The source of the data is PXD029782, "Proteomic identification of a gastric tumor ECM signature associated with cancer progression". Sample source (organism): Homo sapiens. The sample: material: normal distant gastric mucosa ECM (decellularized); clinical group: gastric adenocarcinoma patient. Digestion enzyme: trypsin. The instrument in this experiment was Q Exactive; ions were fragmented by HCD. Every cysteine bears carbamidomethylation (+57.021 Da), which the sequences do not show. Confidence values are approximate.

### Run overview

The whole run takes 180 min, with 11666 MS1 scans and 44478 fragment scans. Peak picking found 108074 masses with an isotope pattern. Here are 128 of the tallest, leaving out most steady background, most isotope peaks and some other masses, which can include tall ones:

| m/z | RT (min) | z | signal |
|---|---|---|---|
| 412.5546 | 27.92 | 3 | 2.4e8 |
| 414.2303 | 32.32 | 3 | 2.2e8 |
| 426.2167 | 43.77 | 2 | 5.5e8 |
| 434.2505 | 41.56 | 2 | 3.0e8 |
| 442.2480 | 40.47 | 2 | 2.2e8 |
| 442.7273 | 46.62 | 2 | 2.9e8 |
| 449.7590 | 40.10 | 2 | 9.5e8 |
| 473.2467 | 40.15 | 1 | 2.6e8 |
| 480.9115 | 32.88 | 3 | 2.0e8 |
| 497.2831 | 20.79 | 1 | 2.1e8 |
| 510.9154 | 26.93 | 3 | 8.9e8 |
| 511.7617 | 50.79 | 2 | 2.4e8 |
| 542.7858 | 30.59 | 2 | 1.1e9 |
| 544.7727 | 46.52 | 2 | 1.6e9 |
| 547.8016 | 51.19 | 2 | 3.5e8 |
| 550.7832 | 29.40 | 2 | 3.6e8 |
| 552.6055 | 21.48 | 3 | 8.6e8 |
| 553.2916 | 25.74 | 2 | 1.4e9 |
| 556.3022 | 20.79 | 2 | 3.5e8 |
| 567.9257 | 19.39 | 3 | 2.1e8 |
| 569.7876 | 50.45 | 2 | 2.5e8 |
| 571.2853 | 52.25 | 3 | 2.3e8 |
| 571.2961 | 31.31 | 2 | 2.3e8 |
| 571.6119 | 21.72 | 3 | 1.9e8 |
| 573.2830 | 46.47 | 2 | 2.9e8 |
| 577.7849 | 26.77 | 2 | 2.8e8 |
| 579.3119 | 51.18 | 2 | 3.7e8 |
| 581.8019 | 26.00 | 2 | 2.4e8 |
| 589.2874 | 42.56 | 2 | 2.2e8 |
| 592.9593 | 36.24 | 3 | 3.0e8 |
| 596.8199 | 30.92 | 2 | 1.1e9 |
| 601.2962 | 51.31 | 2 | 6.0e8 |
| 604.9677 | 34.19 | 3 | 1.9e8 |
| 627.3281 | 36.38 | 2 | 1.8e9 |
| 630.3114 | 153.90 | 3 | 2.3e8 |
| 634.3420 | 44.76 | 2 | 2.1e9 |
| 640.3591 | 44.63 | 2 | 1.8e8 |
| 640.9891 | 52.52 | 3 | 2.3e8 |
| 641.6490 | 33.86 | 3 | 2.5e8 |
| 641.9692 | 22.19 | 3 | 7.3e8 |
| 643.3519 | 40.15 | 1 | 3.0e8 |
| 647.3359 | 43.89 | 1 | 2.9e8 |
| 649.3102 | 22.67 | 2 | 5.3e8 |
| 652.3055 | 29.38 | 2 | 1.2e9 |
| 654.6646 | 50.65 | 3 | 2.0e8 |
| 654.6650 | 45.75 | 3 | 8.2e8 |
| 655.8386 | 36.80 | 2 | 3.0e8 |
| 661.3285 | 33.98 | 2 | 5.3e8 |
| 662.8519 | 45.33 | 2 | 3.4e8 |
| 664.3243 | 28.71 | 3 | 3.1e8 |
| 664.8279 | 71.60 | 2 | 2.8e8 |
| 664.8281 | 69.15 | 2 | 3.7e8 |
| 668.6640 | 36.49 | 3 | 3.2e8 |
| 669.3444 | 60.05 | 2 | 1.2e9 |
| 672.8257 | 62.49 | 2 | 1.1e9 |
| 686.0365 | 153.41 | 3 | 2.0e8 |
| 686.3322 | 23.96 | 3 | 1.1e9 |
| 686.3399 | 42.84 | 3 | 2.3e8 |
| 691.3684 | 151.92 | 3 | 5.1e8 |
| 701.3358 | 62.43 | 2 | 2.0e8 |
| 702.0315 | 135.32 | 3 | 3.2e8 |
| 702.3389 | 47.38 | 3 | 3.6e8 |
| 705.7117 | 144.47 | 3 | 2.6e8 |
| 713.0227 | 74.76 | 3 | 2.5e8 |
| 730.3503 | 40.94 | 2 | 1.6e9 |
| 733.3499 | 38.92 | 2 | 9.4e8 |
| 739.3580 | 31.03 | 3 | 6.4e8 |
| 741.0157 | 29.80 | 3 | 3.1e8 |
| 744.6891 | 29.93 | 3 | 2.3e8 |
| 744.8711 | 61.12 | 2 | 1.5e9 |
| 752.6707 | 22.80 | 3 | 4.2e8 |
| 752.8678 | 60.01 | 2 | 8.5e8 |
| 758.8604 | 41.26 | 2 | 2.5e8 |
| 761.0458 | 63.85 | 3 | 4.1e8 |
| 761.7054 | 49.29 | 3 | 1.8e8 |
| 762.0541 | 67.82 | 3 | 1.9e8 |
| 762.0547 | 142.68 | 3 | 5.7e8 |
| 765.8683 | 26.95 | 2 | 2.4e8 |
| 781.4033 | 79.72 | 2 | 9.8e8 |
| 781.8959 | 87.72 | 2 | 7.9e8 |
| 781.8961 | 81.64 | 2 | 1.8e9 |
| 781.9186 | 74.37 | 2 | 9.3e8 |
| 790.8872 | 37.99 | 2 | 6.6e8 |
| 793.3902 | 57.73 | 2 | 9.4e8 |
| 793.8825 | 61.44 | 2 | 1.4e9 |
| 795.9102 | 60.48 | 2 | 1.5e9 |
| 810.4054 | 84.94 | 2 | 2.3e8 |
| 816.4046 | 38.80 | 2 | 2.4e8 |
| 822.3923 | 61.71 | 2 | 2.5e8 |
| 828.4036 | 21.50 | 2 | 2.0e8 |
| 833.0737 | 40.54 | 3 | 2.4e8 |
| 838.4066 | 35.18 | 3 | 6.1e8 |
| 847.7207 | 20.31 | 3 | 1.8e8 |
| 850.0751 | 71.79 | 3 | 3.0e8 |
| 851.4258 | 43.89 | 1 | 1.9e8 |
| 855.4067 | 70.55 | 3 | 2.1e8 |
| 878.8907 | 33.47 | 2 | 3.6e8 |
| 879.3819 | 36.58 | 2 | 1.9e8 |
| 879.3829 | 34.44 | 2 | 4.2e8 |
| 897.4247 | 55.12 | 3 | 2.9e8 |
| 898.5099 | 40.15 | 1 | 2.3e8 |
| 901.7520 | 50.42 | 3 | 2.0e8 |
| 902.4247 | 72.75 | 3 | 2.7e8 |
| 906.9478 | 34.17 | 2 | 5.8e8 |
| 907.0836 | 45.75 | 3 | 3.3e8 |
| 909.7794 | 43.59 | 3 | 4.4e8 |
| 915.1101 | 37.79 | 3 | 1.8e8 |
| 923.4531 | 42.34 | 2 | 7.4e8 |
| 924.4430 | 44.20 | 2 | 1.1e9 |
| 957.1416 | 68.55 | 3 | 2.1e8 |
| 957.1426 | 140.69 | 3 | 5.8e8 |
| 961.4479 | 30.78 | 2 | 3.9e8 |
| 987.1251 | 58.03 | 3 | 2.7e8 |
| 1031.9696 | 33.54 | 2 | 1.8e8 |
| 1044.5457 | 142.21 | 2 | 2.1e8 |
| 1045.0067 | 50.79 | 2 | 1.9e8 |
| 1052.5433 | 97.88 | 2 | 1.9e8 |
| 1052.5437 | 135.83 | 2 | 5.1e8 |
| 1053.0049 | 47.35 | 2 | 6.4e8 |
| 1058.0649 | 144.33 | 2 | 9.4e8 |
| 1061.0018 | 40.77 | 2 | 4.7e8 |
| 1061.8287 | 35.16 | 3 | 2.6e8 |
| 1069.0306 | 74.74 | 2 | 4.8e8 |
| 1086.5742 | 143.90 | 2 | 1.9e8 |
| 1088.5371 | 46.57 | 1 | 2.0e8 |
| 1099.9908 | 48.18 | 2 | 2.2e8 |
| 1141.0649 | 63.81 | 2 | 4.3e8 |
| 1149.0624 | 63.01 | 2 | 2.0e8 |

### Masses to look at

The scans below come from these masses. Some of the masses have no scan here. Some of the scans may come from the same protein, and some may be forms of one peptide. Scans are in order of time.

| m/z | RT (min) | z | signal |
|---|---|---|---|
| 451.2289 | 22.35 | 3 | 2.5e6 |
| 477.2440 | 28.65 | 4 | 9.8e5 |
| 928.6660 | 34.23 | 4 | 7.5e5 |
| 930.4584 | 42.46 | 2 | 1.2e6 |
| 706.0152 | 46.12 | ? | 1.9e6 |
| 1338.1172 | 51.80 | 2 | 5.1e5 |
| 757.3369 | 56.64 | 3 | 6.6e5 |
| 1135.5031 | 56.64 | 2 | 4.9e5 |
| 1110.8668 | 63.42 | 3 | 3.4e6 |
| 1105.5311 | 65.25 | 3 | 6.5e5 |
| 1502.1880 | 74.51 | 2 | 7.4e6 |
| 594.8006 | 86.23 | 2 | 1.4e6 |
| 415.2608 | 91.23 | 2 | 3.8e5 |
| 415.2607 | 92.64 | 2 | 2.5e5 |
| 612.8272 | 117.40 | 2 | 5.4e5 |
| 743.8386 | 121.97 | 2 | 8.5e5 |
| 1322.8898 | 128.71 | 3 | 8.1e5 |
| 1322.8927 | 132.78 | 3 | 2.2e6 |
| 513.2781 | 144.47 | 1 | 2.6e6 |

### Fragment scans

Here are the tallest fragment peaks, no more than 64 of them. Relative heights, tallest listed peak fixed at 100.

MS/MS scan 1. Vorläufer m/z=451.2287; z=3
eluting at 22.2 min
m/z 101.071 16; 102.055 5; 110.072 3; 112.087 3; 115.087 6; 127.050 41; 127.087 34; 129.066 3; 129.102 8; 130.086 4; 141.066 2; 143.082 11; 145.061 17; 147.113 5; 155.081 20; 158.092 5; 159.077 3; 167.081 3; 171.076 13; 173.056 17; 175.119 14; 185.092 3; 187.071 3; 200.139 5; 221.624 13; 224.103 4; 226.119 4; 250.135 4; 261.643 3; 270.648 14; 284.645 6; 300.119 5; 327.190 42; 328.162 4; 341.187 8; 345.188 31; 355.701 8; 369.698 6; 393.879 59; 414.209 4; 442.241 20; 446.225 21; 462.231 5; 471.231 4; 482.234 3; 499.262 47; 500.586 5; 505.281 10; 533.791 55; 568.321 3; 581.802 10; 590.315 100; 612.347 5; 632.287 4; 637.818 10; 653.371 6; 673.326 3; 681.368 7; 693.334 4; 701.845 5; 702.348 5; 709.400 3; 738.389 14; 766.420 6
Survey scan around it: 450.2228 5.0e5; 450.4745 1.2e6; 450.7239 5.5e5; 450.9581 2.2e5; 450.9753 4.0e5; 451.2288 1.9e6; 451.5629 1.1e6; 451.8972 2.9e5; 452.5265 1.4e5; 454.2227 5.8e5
Peptide call: GDP[Oxidation]GSRGPIGPP[Oxidation]GR
Est. probability: 75%
Runners-up: something unlisted (confidence 25%)
Fragment matches:
590.315	y12²⁺
393.879	y12³⁺
533.791	y11²⁺
499.262	y5
127.087	internal GP-CO
345.188	y3
442.241	y4
155.081	internal GP
145.061	a2
173.056	b2
175.119	y1
171.076	internal P[Oxidation]G
221.624	y4²⁺
143.082	internal P[Oxidation]G-CO
505.281	y10²⁺
581.802	y12-NH3²⁺
766.420	y8
158.092	y1-NH3
612.347	y6
250.135	y5²⁺
328.162	y3-NH3
414.209	internal P[Oxidation]GSR
471.231	internal P[Oxidation]GSRG
112.087	imm. R-NH3
482.234	y5-NH3
709.400	y7

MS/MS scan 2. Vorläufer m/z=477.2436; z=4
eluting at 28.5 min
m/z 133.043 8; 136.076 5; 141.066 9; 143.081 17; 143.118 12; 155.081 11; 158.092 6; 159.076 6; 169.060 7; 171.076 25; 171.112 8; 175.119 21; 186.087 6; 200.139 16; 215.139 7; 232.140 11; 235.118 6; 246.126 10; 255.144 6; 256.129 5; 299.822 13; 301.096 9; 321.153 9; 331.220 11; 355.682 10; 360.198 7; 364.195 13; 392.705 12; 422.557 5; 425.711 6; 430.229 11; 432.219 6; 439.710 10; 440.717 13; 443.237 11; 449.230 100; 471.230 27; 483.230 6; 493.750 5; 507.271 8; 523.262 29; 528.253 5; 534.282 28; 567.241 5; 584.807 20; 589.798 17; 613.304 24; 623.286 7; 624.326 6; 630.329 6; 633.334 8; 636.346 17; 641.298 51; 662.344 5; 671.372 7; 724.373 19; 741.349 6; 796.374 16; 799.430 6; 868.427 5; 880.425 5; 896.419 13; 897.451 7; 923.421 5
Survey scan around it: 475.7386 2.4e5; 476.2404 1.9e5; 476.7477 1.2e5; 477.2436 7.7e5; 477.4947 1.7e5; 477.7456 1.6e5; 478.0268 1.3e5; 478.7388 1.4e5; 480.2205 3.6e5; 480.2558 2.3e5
Peptide call: unidentified

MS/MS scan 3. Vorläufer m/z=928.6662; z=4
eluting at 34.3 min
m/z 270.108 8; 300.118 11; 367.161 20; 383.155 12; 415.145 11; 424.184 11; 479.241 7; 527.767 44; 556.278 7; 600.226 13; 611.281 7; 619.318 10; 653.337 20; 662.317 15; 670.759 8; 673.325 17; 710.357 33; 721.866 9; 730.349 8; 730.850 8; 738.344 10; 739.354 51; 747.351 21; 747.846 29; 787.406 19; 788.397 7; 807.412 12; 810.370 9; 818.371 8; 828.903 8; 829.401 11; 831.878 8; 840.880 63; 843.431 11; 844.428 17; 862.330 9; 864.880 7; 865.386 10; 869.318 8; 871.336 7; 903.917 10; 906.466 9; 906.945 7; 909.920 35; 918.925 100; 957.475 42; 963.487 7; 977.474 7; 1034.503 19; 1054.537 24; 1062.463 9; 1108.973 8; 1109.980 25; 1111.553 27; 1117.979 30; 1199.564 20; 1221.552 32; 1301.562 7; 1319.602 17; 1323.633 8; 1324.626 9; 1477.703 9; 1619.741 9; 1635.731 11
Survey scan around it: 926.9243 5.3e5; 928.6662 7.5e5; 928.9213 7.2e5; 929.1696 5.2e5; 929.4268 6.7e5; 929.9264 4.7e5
Peptide call: VGDRGPAGPP[Oxidation]GGP[Oxidation]GDKGDP[Oxidation]GEDGQP[Oxidation]GPDGPP[Oxidation]GPAGTTGQR
Est. probability: 40%
Runners-up: something unlisted (confidence 60%)
Fragment matches:
527.767	y11²⁺
957.475	y10
710.357	b8
747.846	y16²⁺ isotope
1111.553	y12
1109.980	b24²⁺
1054.537	y11
747.351	y16²⁺
653.337	b7
367.161	internal PDGP
1034.503	b12
787.406	y8
673.325	y7-NH3
1319.602	b15
844.428	y9
662.317	y14²⁺
600.226	internal P[Oxidation]GEDGQ
383.155	internal P[Oxidation]GPD
807.412	b9
415.145	internal DP[Oxidation]GE
300.118	internal P[Oxidation]GE
619.318	y6
738.344	y16-H2O²⁺
810.370	b18²⁺
1324.626	y14 isotope
1619.741	b18
1323.633	y14
270.108	internal GPD
977.474	b11
556.278	y12²⁺
479.241	y10²⁺

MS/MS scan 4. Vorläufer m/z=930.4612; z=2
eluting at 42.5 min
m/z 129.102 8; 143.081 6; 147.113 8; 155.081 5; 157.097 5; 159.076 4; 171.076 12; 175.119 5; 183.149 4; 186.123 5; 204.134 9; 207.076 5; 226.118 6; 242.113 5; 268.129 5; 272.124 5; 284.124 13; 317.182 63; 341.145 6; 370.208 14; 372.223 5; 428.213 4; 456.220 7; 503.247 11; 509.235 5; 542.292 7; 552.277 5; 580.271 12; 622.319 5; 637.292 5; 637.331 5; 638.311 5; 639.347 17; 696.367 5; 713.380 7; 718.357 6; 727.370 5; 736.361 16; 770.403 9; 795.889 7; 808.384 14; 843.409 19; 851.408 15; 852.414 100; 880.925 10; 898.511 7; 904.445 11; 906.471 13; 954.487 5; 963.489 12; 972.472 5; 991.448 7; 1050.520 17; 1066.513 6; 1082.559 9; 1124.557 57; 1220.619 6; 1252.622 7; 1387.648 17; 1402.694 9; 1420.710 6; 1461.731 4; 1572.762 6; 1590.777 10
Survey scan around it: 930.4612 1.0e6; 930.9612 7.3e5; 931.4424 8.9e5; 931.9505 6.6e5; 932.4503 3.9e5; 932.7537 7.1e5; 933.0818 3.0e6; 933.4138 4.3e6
Peptide call: VGP[Oxidation]P[Oxidation]GPAGAP[Oxidation]GP[Oxidation]AGPLGEP[Oxidation]GK
Est. probability: 75%
Runners-up: something unlisted (confidence 25%)
Fragment matches:
852.414	y19²⁺
317.182	y3
1124.557	y12
843.409	y19-H2O²⁺
736.361	b9
284.124	internal GP[Oxidation]P[Oxidation]
171.076	internal GP[Oxidation]
503.247	y5
880.925	y20²⁺
1590.777	y18
204.134	y2
770.403	y8
1402.694	y16-H2O
129.102	a2
147.113	y1
713.380	y7
1252.622	y14
795.889	y18²⁺
1420.710	y16
1572.762	y18-H2O
226.118	internal GPA
143.081	internal GP[Oxidation]-CO
718.357	b9-H2O
341.145	internal GP[Oxidation]P[Oxidation]G
268.129	internal P[Oxidation]GP
242.113	internal GAP[Oxidation]
509.235	internal P[Oxidation]P[Oxidation]GPAG
954.487	y10
186.123	y2-H2O
157.097	b2
155.081	internal GP
428.213	y4-H2O

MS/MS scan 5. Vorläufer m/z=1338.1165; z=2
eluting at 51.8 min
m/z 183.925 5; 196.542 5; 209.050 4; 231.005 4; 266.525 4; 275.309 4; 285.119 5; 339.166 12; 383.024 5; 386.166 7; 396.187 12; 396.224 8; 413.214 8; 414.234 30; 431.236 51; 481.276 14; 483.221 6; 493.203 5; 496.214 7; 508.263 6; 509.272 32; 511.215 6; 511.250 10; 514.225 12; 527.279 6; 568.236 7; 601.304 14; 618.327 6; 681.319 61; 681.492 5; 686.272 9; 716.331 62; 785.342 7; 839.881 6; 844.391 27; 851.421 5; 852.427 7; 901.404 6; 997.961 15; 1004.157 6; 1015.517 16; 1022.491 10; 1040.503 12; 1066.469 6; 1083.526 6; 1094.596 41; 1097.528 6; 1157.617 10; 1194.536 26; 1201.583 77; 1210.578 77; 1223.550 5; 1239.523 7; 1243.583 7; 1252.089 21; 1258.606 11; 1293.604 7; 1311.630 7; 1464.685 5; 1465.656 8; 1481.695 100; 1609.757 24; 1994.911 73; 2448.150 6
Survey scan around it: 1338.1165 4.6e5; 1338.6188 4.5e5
Peptide call: GDP[Oxidation]GPAGLP[Oxidation]GSQGAP[Oxidation]GTP[Oxidation]GPVGAP[Oxidation]GDAGQR
Est. probability: 35%
Runners-up: something unlisted (confidence 65%)
Fragment matches:
1481.695	y16
1210.578	y13
1994.911	y22
716.331	y7
681.319	b8
431.236	y4
509.272	internal P[Oxidation]GPAGL
844.391	y9
1194.536	b14
1609.757	y18
1252.089	y28²⁺
997.961	y22²⁺
514.225	internal P[Oxidation]GSQGA
396.187	internal P[Oxidation]GPAG
339.166	internal P[Oxidation]GPA
1040.503	y11
1022.491	y11-H2O
1465.656	b17
386.166	internal P[Oxidation]GSQ
1243.583	y28-NH3²⁺
568.236	b7
1311.630	y14
511.215	b6
1097.528	y12
483.221	a6
1066.469	b12
493.203	b6-H2O

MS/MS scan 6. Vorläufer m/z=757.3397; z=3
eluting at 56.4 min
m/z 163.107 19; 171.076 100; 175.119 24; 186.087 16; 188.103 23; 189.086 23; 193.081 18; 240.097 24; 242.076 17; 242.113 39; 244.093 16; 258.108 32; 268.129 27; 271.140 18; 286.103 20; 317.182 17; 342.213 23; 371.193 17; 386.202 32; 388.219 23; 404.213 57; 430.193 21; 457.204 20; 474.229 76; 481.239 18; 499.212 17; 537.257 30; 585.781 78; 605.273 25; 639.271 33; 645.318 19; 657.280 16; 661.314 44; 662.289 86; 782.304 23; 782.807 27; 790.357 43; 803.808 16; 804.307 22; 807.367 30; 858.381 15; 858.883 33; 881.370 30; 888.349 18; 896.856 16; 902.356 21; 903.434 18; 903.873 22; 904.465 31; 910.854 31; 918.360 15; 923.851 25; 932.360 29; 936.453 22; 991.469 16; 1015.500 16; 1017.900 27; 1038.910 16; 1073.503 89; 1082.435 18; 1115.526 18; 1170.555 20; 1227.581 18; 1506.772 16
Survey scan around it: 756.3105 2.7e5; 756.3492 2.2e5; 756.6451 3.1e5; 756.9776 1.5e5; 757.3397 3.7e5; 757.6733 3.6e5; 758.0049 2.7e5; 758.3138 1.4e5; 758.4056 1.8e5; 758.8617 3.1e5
Peptide call: GSP[Oxidation]GPSGTP[Oxidation]GDTGPP[Oxidation]GLQGMP[Oxidation]GER
Est. probability: 75%
Runners-up: something unlisted (confidence 25%)
Fragment matches:
1073.503	y10
662.289	y6
585.781	y11²⁺
474.229	y4
790.357	y7
242.113	internal GPS
639.271	b8-H2O
258.108	b3
807.367	y16²⁺
537.257	y10²⁺
268.129	internal P[Oxidation]GP
605.273	y5
175.119	y1
240.097	b3-H2O
457.204	y4-NH3
286.103	internal P[Oxidation]GD
1170.555	y11
1082.435	b13-H2O
1227.581	y12
903.434	y8
499.212	b6
657.280	b8

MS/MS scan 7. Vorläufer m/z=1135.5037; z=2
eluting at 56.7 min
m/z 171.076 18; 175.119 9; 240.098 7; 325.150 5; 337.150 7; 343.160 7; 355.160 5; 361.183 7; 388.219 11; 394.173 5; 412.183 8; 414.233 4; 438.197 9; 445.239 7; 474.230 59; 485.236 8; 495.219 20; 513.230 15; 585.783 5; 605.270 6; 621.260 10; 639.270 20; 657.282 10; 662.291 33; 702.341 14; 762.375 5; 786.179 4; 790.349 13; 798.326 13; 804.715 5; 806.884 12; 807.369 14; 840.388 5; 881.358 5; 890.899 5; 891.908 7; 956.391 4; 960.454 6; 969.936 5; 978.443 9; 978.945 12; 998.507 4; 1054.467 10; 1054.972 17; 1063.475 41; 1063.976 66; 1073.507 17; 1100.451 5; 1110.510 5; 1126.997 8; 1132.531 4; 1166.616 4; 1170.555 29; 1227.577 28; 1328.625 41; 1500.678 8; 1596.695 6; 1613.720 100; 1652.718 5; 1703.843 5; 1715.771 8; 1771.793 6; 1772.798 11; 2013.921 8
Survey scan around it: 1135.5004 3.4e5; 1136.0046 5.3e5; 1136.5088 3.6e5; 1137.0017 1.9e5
Peptide call: GSP[Oxidation]GPSGTP[Oxidation]GDTGPP[Oxidation]GLQGMP[Oxidation]GER
Est. probability: 75%
Runners-up: something unlisted (confidence 25%)
Fragment matches:
1613.720	y16
1063.976	y22²⁺ isotope
474.230	y4
1063.475	y22²⁺
1328.625	y13
662.291	y6
1170.555	y11
1227.577	y12
639.270	b8-H2O
171.076	internal P[Oxidation]G
1073.507	y10
1054.972	y22-NH3²⁺
513.230	internal P[Oxidation]GPSGT
807.369	y16²⁺
790.349	y7
978.945	y20²⁺ isotope
1772.798	y18 isotope
657.282	b8
1054.467	y22-H2O²⁺
978.443	y20²⁺
175.119	y1
1126.997	p-NH3²⁺
412.183	b5
1500.678	y15
361.183	y3
240.098	b3-H2O
343.160	internal PSGT
1771.793	y18
605.270	y5
1596.695	y16-NH3
960.454	y9
394.173	b5-H2O
1100.451	b13
325.150	internal GPP[Oxidation]G
355.160	internal SP[Oxidation]GP
969.936	y20-NH3²⁺

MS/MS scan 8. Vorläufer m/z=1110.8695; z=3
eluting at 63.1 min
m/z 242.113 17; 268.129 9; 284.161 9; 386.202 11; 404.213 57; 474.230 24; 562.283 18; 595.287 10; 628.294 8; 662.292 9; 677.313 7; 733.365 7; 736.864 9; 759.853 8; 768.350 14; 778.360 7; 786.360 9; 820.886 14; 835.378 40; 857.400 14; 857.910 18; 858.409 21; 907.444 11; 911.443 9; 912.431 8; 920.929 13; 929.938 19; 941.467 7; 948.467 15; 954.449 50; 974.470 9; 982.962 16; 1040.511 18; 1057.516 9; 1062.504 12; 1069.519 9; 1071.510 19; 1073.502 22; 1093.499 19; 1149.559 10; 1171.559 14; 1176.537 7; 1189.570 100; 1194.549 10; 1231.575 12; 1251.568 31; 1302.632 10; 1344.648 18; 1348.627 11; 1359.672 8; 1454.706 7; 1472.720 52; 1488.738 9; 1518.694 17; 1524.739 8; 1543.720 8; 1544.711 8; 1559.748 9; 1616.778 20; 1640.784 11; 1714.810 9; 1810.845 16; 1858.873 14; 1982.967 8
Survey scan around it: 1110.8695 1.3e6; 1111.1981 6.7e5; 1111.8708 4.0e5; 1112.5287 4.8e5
Peptide call: not identified

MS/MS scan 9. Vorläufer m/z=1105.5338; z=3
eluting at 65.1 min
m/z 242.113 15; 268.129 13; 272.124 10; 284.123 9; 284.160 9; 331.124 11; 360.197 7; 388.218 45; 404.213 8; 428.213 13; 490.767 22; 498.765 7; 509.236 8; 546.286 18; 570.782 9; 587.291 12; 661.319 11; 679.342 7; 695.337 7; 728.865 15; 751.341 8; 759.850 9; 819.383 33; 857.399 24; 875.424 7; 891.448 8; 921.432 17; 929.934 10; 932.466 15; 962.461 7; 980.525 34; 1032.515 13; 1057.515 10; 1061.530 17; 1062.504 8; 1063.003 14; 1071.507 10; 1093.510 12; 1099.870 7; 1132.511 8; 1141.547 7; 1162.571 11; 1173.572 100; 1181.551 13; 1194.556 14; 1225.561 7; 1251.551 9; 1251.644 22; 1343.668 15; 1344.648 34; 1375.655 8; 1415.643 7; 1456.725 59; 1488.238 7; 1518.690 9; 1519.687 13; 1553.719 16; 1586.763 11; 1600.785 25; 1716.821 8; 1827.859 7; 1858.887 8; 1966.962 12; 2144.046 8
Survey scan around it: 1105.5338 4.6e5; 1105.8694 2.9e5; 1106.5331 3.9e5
Peptide call: GPEGPQGQRGETGPP[Oxidation]GPVGSP[Oxidation]GLP[Oxidation]GAIGTDGTP[Oxidation]GAK
Est. probability: 35%
Runners-up: something unlisted (confidence 65%)
Fragment matches:
1173.572	y13
1456.725	y16
388.218	y4
819.383	y9
1600.785	y18
546.286	y6
921.432	b20-NH3²⁺
932.466	y10
728.865	y16²⁺
242.113	internal P[Oxidation]GA
1343.668	y15
1194.556	b12
1063.003	b23-NH3²⁺
268.129	internal GPP[Oxidation]
1032.515	y23²⁺
1519.687	b16 isotope
1966.962	y22
1093.510	b11
587.291	y13²⁺
331.124	internal GTDG
661.319	y7
929.934	b20²⁺
272.124	internal GTP[Oxidation]
1071.507	b23²⁺
759.850	b16²⁺
284.160	internal P[Oxidation]GL
1518.690	b16
284.123	b3
751.341	b8
509.236	internal PEGPQ
1858.887	b20
1062.504	b23-H2O²⁺
1099.870	p-NH3³⁺

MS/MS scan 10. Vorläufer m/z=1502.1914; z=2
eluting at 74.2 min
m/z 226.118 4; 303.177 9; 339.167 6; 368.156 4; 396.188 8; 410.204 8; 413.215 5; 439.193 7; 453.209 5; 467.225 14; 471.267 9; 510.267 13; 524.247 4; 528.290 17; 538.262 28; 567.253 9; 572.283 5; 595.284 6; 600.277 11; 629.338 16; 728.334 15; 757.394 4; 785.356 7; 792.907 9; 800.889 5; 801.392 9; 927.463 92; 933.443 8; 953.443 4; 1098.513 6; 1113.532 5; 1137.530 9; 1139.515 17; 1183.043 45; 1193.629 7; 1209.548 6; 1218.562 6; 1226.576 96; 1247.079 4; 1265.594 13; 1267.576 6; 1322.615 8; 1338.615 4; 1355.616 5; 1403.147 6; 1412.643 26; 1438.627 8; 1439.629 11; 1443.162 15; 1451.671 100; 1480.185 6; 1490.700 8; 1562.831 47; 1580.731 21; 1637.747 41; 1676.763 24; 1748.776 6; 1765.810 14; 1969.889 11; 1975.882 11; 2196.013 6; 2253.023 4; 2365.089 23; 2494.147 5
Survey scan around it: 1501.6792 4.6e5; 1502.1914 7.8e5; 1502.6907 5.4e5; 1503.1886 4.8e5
Peptide call: GDRGDP[Oxidation]GPAGLP[Oxidation]GSQGAPGTP[Oxidation]GP[Oxidation]VGAP[Oxidation]GDAGQR
Est. probability: 15%
Runners-up: GDRGDPGPAGLP[Oxidation]GSQGAP[Oxidation]GTP[Oxidation]GP[Oxidation]VGAP[Oxidation]GDAGQR (confidence 10%); GDRGDP[Oxidation]GPAGLPGSQGAP[Oxidation]GTP[Oxidation]GP[Oxidation]VGAP[Oxidation]GDAGQR (confidence 10%); something unlisted (confidence 65%)
These differ only in where the modification sits.
Fragment matches (best match):
1451.671	b16
1226.576	y13
1676.763	b19
303.177	y2
1322.615	b30²⁺
396.188	internal P[Oxidation]GPAG
1209.548	y13-NH3
339.167	internal P[Oxidation]GPA
1113.532	y12
226.118	internal GPA

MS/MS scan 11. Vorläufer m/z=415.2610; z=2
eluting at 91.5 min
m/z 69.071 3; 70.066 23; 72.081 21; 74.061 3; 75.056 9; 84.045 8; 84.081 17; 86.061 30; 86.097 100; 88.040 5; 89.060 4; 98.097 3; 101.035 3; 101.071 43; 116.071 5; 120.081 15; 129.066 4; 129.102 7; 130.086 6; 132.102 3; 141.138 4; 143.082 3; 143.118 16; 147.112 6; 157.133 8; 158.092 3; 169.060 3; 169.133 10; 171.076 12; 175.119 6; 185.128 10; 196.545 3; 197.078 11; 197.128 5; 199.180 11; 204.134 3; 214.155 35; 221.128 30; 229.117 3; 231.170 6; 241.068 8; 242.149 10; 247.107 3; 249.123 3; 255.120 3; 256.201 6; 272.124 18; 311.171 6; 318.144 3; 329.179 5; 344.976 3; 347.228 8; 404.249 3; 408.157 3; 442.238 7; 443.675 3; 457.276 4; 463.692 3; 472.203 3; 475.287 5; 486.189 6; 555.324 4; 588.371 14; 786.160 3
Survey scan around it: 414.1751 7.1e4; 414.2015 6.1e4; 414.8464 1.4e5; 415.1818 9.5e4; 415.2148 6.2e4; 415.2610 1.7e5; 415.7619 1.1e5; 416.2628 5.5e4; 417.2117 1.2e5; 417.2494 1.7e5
Peptide call: unknown

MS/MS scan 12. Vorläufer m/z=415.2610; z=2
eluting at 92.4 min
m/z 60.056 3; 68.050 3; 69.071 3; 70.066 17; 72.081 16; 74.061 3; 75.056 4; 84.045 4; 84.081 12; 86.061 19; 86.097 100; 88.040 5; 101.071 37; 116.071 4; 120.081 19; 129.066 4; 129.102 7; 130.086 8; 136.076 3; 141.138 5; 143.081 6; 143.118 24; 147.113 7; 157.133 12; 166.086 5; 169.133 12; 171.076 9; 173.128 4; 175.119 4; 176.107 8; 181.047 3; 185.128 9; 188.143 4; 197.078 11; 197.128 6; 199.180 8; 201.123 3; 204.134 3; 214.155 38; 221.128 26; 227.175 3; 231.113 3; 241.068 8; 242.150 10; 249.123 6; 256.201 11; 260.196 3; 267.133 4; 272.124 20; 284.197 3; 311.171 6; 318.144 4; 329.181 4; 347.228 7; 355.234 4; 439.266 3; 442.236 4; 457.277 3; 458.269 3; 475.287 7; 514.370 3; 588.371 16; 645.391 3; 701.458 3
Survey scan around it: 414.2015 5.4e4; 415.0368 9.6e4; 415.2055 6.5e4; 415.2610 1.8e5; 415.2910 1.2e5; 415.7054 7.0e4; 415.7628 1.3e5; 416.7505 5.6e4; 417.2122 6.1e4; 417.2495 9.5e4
Peptide call: QILSQLK
Est. probability: 50%
Runners-up: QLIEKAK (confidence 5%); something unlisted (confidence 45%)
Different peptides fit this precursor.
Fragment matches (best match):
86.097	imm. L/I
214.155	a2
101.071	a1
588.371	y5
84.081	imm. K-NH3
242.150	b2
130.086	y1-NH3
147.113	y1
475.287	y4
129.102	y1-H2O
311.171	internal LSQ-H2O
329.181	internal LSQ
84.045	imm. Q-NH3
355.234	b3
701.458	y6
260.196	y2
457.277	y4-H2O

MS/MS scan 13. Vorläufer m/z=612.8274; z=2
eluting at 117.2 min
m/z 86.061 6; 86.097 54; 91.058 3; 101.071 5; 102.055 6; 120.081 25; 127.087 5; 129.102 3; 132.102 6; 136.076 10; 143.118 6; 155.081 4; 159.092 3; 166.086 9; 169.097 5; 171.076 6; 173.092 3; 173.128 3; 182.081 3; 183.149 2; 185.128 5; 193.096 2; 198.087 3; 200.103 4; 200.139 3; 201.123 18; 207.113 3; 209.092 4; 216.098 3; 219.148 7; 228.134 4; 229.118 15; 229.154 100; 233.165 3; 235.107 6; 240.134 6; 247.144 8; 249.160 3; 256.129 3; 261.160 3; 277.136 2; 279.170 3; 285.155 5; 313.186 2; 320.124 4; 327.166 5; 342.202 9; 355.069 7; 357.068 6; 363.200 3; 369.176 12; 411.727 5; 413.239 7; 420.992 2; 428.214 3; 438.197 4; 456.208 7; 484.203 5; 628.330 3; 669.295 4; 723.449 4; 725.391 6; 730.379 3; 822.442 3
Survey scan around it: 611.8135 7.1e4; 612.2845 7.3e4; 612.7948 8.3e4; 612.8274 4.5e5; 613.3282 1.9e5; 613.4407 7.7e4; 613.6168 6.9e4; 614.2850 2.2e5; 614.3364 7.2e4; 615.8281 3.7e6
Peptide call: DILAQSPAAEPL
Est. probability: 99%
Fragment matches:
229.154	y2
86.097	imm. L/I
201.123	a2
229.118	b2
369.176	internal PAAE
342.202	b3
413.239	b4
132.102	y1
102.055	imm. E
240.134	internal PAA
169.097	internal PA
185.128	internal LA
101.071	imm. Q
327.166	internal SPAA
200.103	internal AQ
256.129	internal SPA
216.098	internal QS
628.330	b6
198.087	internal QS-H2O
313.186	internal LAQ

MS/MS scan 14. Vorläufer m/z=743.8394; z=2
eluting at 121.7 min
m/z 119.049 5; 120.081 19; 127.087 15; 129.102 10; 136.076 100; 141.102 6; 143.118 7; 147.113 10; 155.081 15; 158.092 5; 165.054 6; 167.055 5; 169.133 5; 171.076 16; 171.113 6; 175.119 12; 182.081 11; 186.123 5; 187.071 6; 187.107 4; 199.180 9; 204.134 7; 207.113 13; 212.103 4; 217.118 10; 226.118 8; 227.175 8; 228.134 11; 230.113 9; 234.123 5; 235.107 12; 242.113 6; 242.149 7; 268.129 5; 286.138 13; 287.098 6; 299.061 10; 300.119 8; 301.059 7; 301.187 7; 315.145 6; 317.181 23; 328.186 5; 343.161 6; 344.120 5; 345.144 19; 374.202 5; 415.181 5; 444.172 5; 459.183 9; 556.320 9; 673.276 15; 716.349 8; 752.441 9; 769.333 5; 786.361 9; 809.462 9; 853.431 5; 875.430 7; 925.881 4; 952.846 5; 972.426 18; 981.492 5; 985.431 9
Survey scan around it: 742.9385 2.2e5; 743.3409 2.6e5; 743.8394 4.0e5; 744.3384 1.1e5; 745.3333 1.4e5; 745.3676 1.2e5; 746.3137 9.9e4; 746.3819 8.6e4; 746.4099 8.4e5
Peptide call: TQNDVDIADVAYY
Est. probability: 99%
Fragment matches:
136.076	imm. Y
345.144	y2
972.426	b9
673.276	b6
286.138	internal ADV
182.081	y1
786.361	b7
459.183	b4
230.113	b2
328.186	internal VDI
444.172	internal NDVD
769.333	b7-NH3
415.181	internal DIAD
212.103	b2-H2O

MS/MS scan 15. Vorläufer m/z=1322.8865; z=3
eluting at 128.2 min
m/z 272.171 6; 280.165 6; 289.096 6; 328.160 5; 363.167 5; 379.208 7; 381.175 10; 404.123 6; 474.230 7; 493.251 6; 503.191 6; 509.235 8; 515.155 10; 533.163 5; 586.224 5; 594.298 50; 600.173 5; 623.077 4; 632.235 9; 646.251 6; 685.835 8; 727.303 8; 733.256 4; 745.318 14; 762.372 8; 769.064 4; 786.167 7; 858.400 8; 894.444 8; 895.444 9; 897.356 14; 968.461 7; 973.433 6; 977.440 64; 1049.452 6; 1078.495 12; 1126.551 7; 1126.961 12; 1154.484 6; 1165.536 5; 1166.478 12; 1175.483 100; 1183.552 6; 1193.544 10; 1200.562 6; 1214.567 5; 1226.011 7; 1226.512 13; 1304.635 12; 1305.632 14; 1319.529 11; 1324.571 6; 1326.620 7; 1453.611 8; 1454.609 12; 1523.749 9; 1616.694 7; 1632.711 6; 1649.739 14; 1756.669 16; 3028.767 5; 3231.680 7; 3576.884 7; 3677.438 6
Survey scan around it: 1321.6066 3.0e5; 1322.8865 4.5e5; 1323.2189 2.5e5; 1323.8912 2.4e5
Peptide call: IECQDVLDCADPVTPPGECCPVCSQTPGGGN[Deamidated]TNFGR picked at isotope +1
Est. probability: 90%
Fragment matches:
1175.483	y22²⁺
977.440	y10
594.298	y5
1649.739	y16
745.318	b6
1226.512	y23²⁺ isotope
1166.478	y22-H2O²⁺
1078.495	y11
1126.961	y21²⁺
1454.609	y14 isotope
1319.529	b11
381.175	internal PPGE
1453.611	y14
727.303	y14²⁺
858.400	b7
379.208	y3
1616.694	b14
1226.011	y23²⁺
404.123	internal CQD
493.251	y4
973.433	b8
289.096	internal CQ
503.191	internal CQDV
646.251	b5
1632.711	y16-NH3
363.167	internal TNF
533.163	internal ECQD

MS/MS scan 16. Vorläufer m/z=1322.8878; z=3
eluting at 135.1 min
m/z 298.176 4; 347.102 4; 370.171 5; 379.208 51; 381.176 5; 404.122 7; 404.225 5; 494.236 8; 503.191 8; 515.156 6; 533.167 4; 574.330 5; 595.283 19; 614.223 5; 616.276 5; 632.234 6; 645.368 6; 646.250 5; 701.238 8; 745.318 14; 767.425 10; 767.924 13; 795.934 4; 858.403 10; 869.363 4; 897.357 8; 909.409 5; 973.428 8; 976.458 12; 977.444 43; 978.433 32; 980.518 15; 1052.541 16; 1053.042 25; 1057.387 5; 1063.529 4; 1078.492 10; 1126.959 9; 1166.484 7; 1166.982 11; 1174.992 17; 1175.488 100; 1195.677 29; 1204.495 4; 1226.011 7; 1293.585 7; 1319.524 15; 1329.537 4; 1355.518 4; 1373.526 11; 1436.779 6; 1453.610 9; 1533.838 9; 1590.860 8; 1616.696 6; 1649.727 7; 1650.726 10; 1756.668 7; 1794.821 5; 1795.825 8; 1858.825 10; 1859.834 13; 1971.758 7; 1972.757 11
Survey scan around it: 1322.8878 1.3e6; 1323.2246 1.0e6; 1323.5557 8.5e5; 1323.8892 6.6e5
Peptide call: IECQDVLDCADPVTPPGECCPVCSQTPGGGNTN[Deamidated]FGR picked at isotope +1
Est. probability: 90%
Fragment matches:
1175.488	y22²⁺
379.208	y3
977.444	y10
595.283	y5
1319.524	b11
745.318	b6
1166.982	y22-NH3²⁺
1650.726	y16 isotope
858.403	b7
1078.492	y11
1453.610	y14
1126.959	y21²⁺
701.238	internal PPGECC
973.428	b8
494.236	y4
503.191	internal CQDV
1649.727	y16
1226.011	y23²⁺
1293.585	y13
404.122	internal CQD
1166.484	y22-H2O²⁺
1616.696	b14
381.176	internal PPGE
646.250	b5
1204.495	b10
533.167	internal ECQD
347.102	internal DCA
298.176	internal PVT

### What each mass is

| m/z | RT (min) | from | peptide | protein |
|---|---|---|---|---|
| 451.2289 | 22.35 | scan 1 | GDP[Oxidation]GSRGPIGPP[Oxidation]GR (uncertain) | COL5A2, if the peptide is right |
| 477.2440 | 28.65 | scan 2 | unlabelled | - |
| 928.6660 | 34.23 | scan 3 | VGDRGPAGPP[Oxidation]GGP[Oxidation]GDKGDP[Oxidation]GEDGQP[Oxidation]GPDGPP[Oxidation]GPAGTTGQR (only a guess) | COL5A2, if the peptide is right |
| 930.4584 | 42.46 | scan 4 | VGP[Oxidation]P[Oxidation]GPAGAP[Oxidation]GP[Oxidation]AGPLGEP[Oxidation]GK (uncertain) | COL5A2, if the peptide is right |
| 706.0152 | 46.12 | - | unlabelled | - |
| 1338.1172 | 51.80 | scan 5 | GDP[Oxidation]GPAGLP[Oxidation]GSQGAP[Oxidation]GTP[Oxidation]GPVGAP[Oxidation]GDAGQR (only a guess) | COL5A2, if the peptide is right |
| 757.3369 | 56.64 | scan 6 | GSP[Oxidation]GPSGTP[Oxidation]GDTGPP[Oxidation]GLQGMP[Oxidation]GER (uncertain) | COL5A2, if the peptide is right |
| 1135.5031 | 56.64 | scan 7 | GSP[Oxidation]GPSGTP[Oxidation]GDTGPP[Oxidation]GLQGMP[Oxidation]GER (uncertain) | COL5A2, if the peptide is right |
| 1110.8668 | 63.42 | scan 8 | unlabelled | - |
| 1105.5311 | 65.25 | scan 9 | GPEGPQGQRGETGPP[Oxidation]GPVGSP[Oxidation]GLP[Oxidation]GAIGTDGTP[Oxidation]GAK (only a guess) | COL5A2, if the peptide is right |
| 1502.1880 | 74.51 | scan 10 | GDRGDP[Oxidation]GPAGLP[Oxidation]GSQGAPGTP[Oxidation]GP[Oxidation]VGAP[Oxidation]GDAGQR (only a guess) | COL5A2, if the peptide is right |
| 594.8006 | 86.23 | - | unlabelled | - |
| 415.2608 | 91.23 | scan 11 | unlabelled | - |
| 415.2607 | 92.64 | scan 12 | QILSQLK (uncertain) | - |
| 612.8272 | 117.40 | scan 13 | DILAQSPAAEPL | LAMB1 |
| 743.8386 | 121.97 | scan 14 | TQNDVDIADVAYY | EPCAM |
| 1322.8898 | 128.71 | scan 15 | IECQDVLDCADPVTPPGECCPVCSQTPGGGN[Deamidated]TNFGR picked at isotope +1 | COL5A2 |
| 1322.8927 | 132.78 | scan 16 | IECQDVLDCADPVTPPGECCPVCSQTPGGGNTN[Deamidated]FGR picked at isotope +1 | COL5A2 |
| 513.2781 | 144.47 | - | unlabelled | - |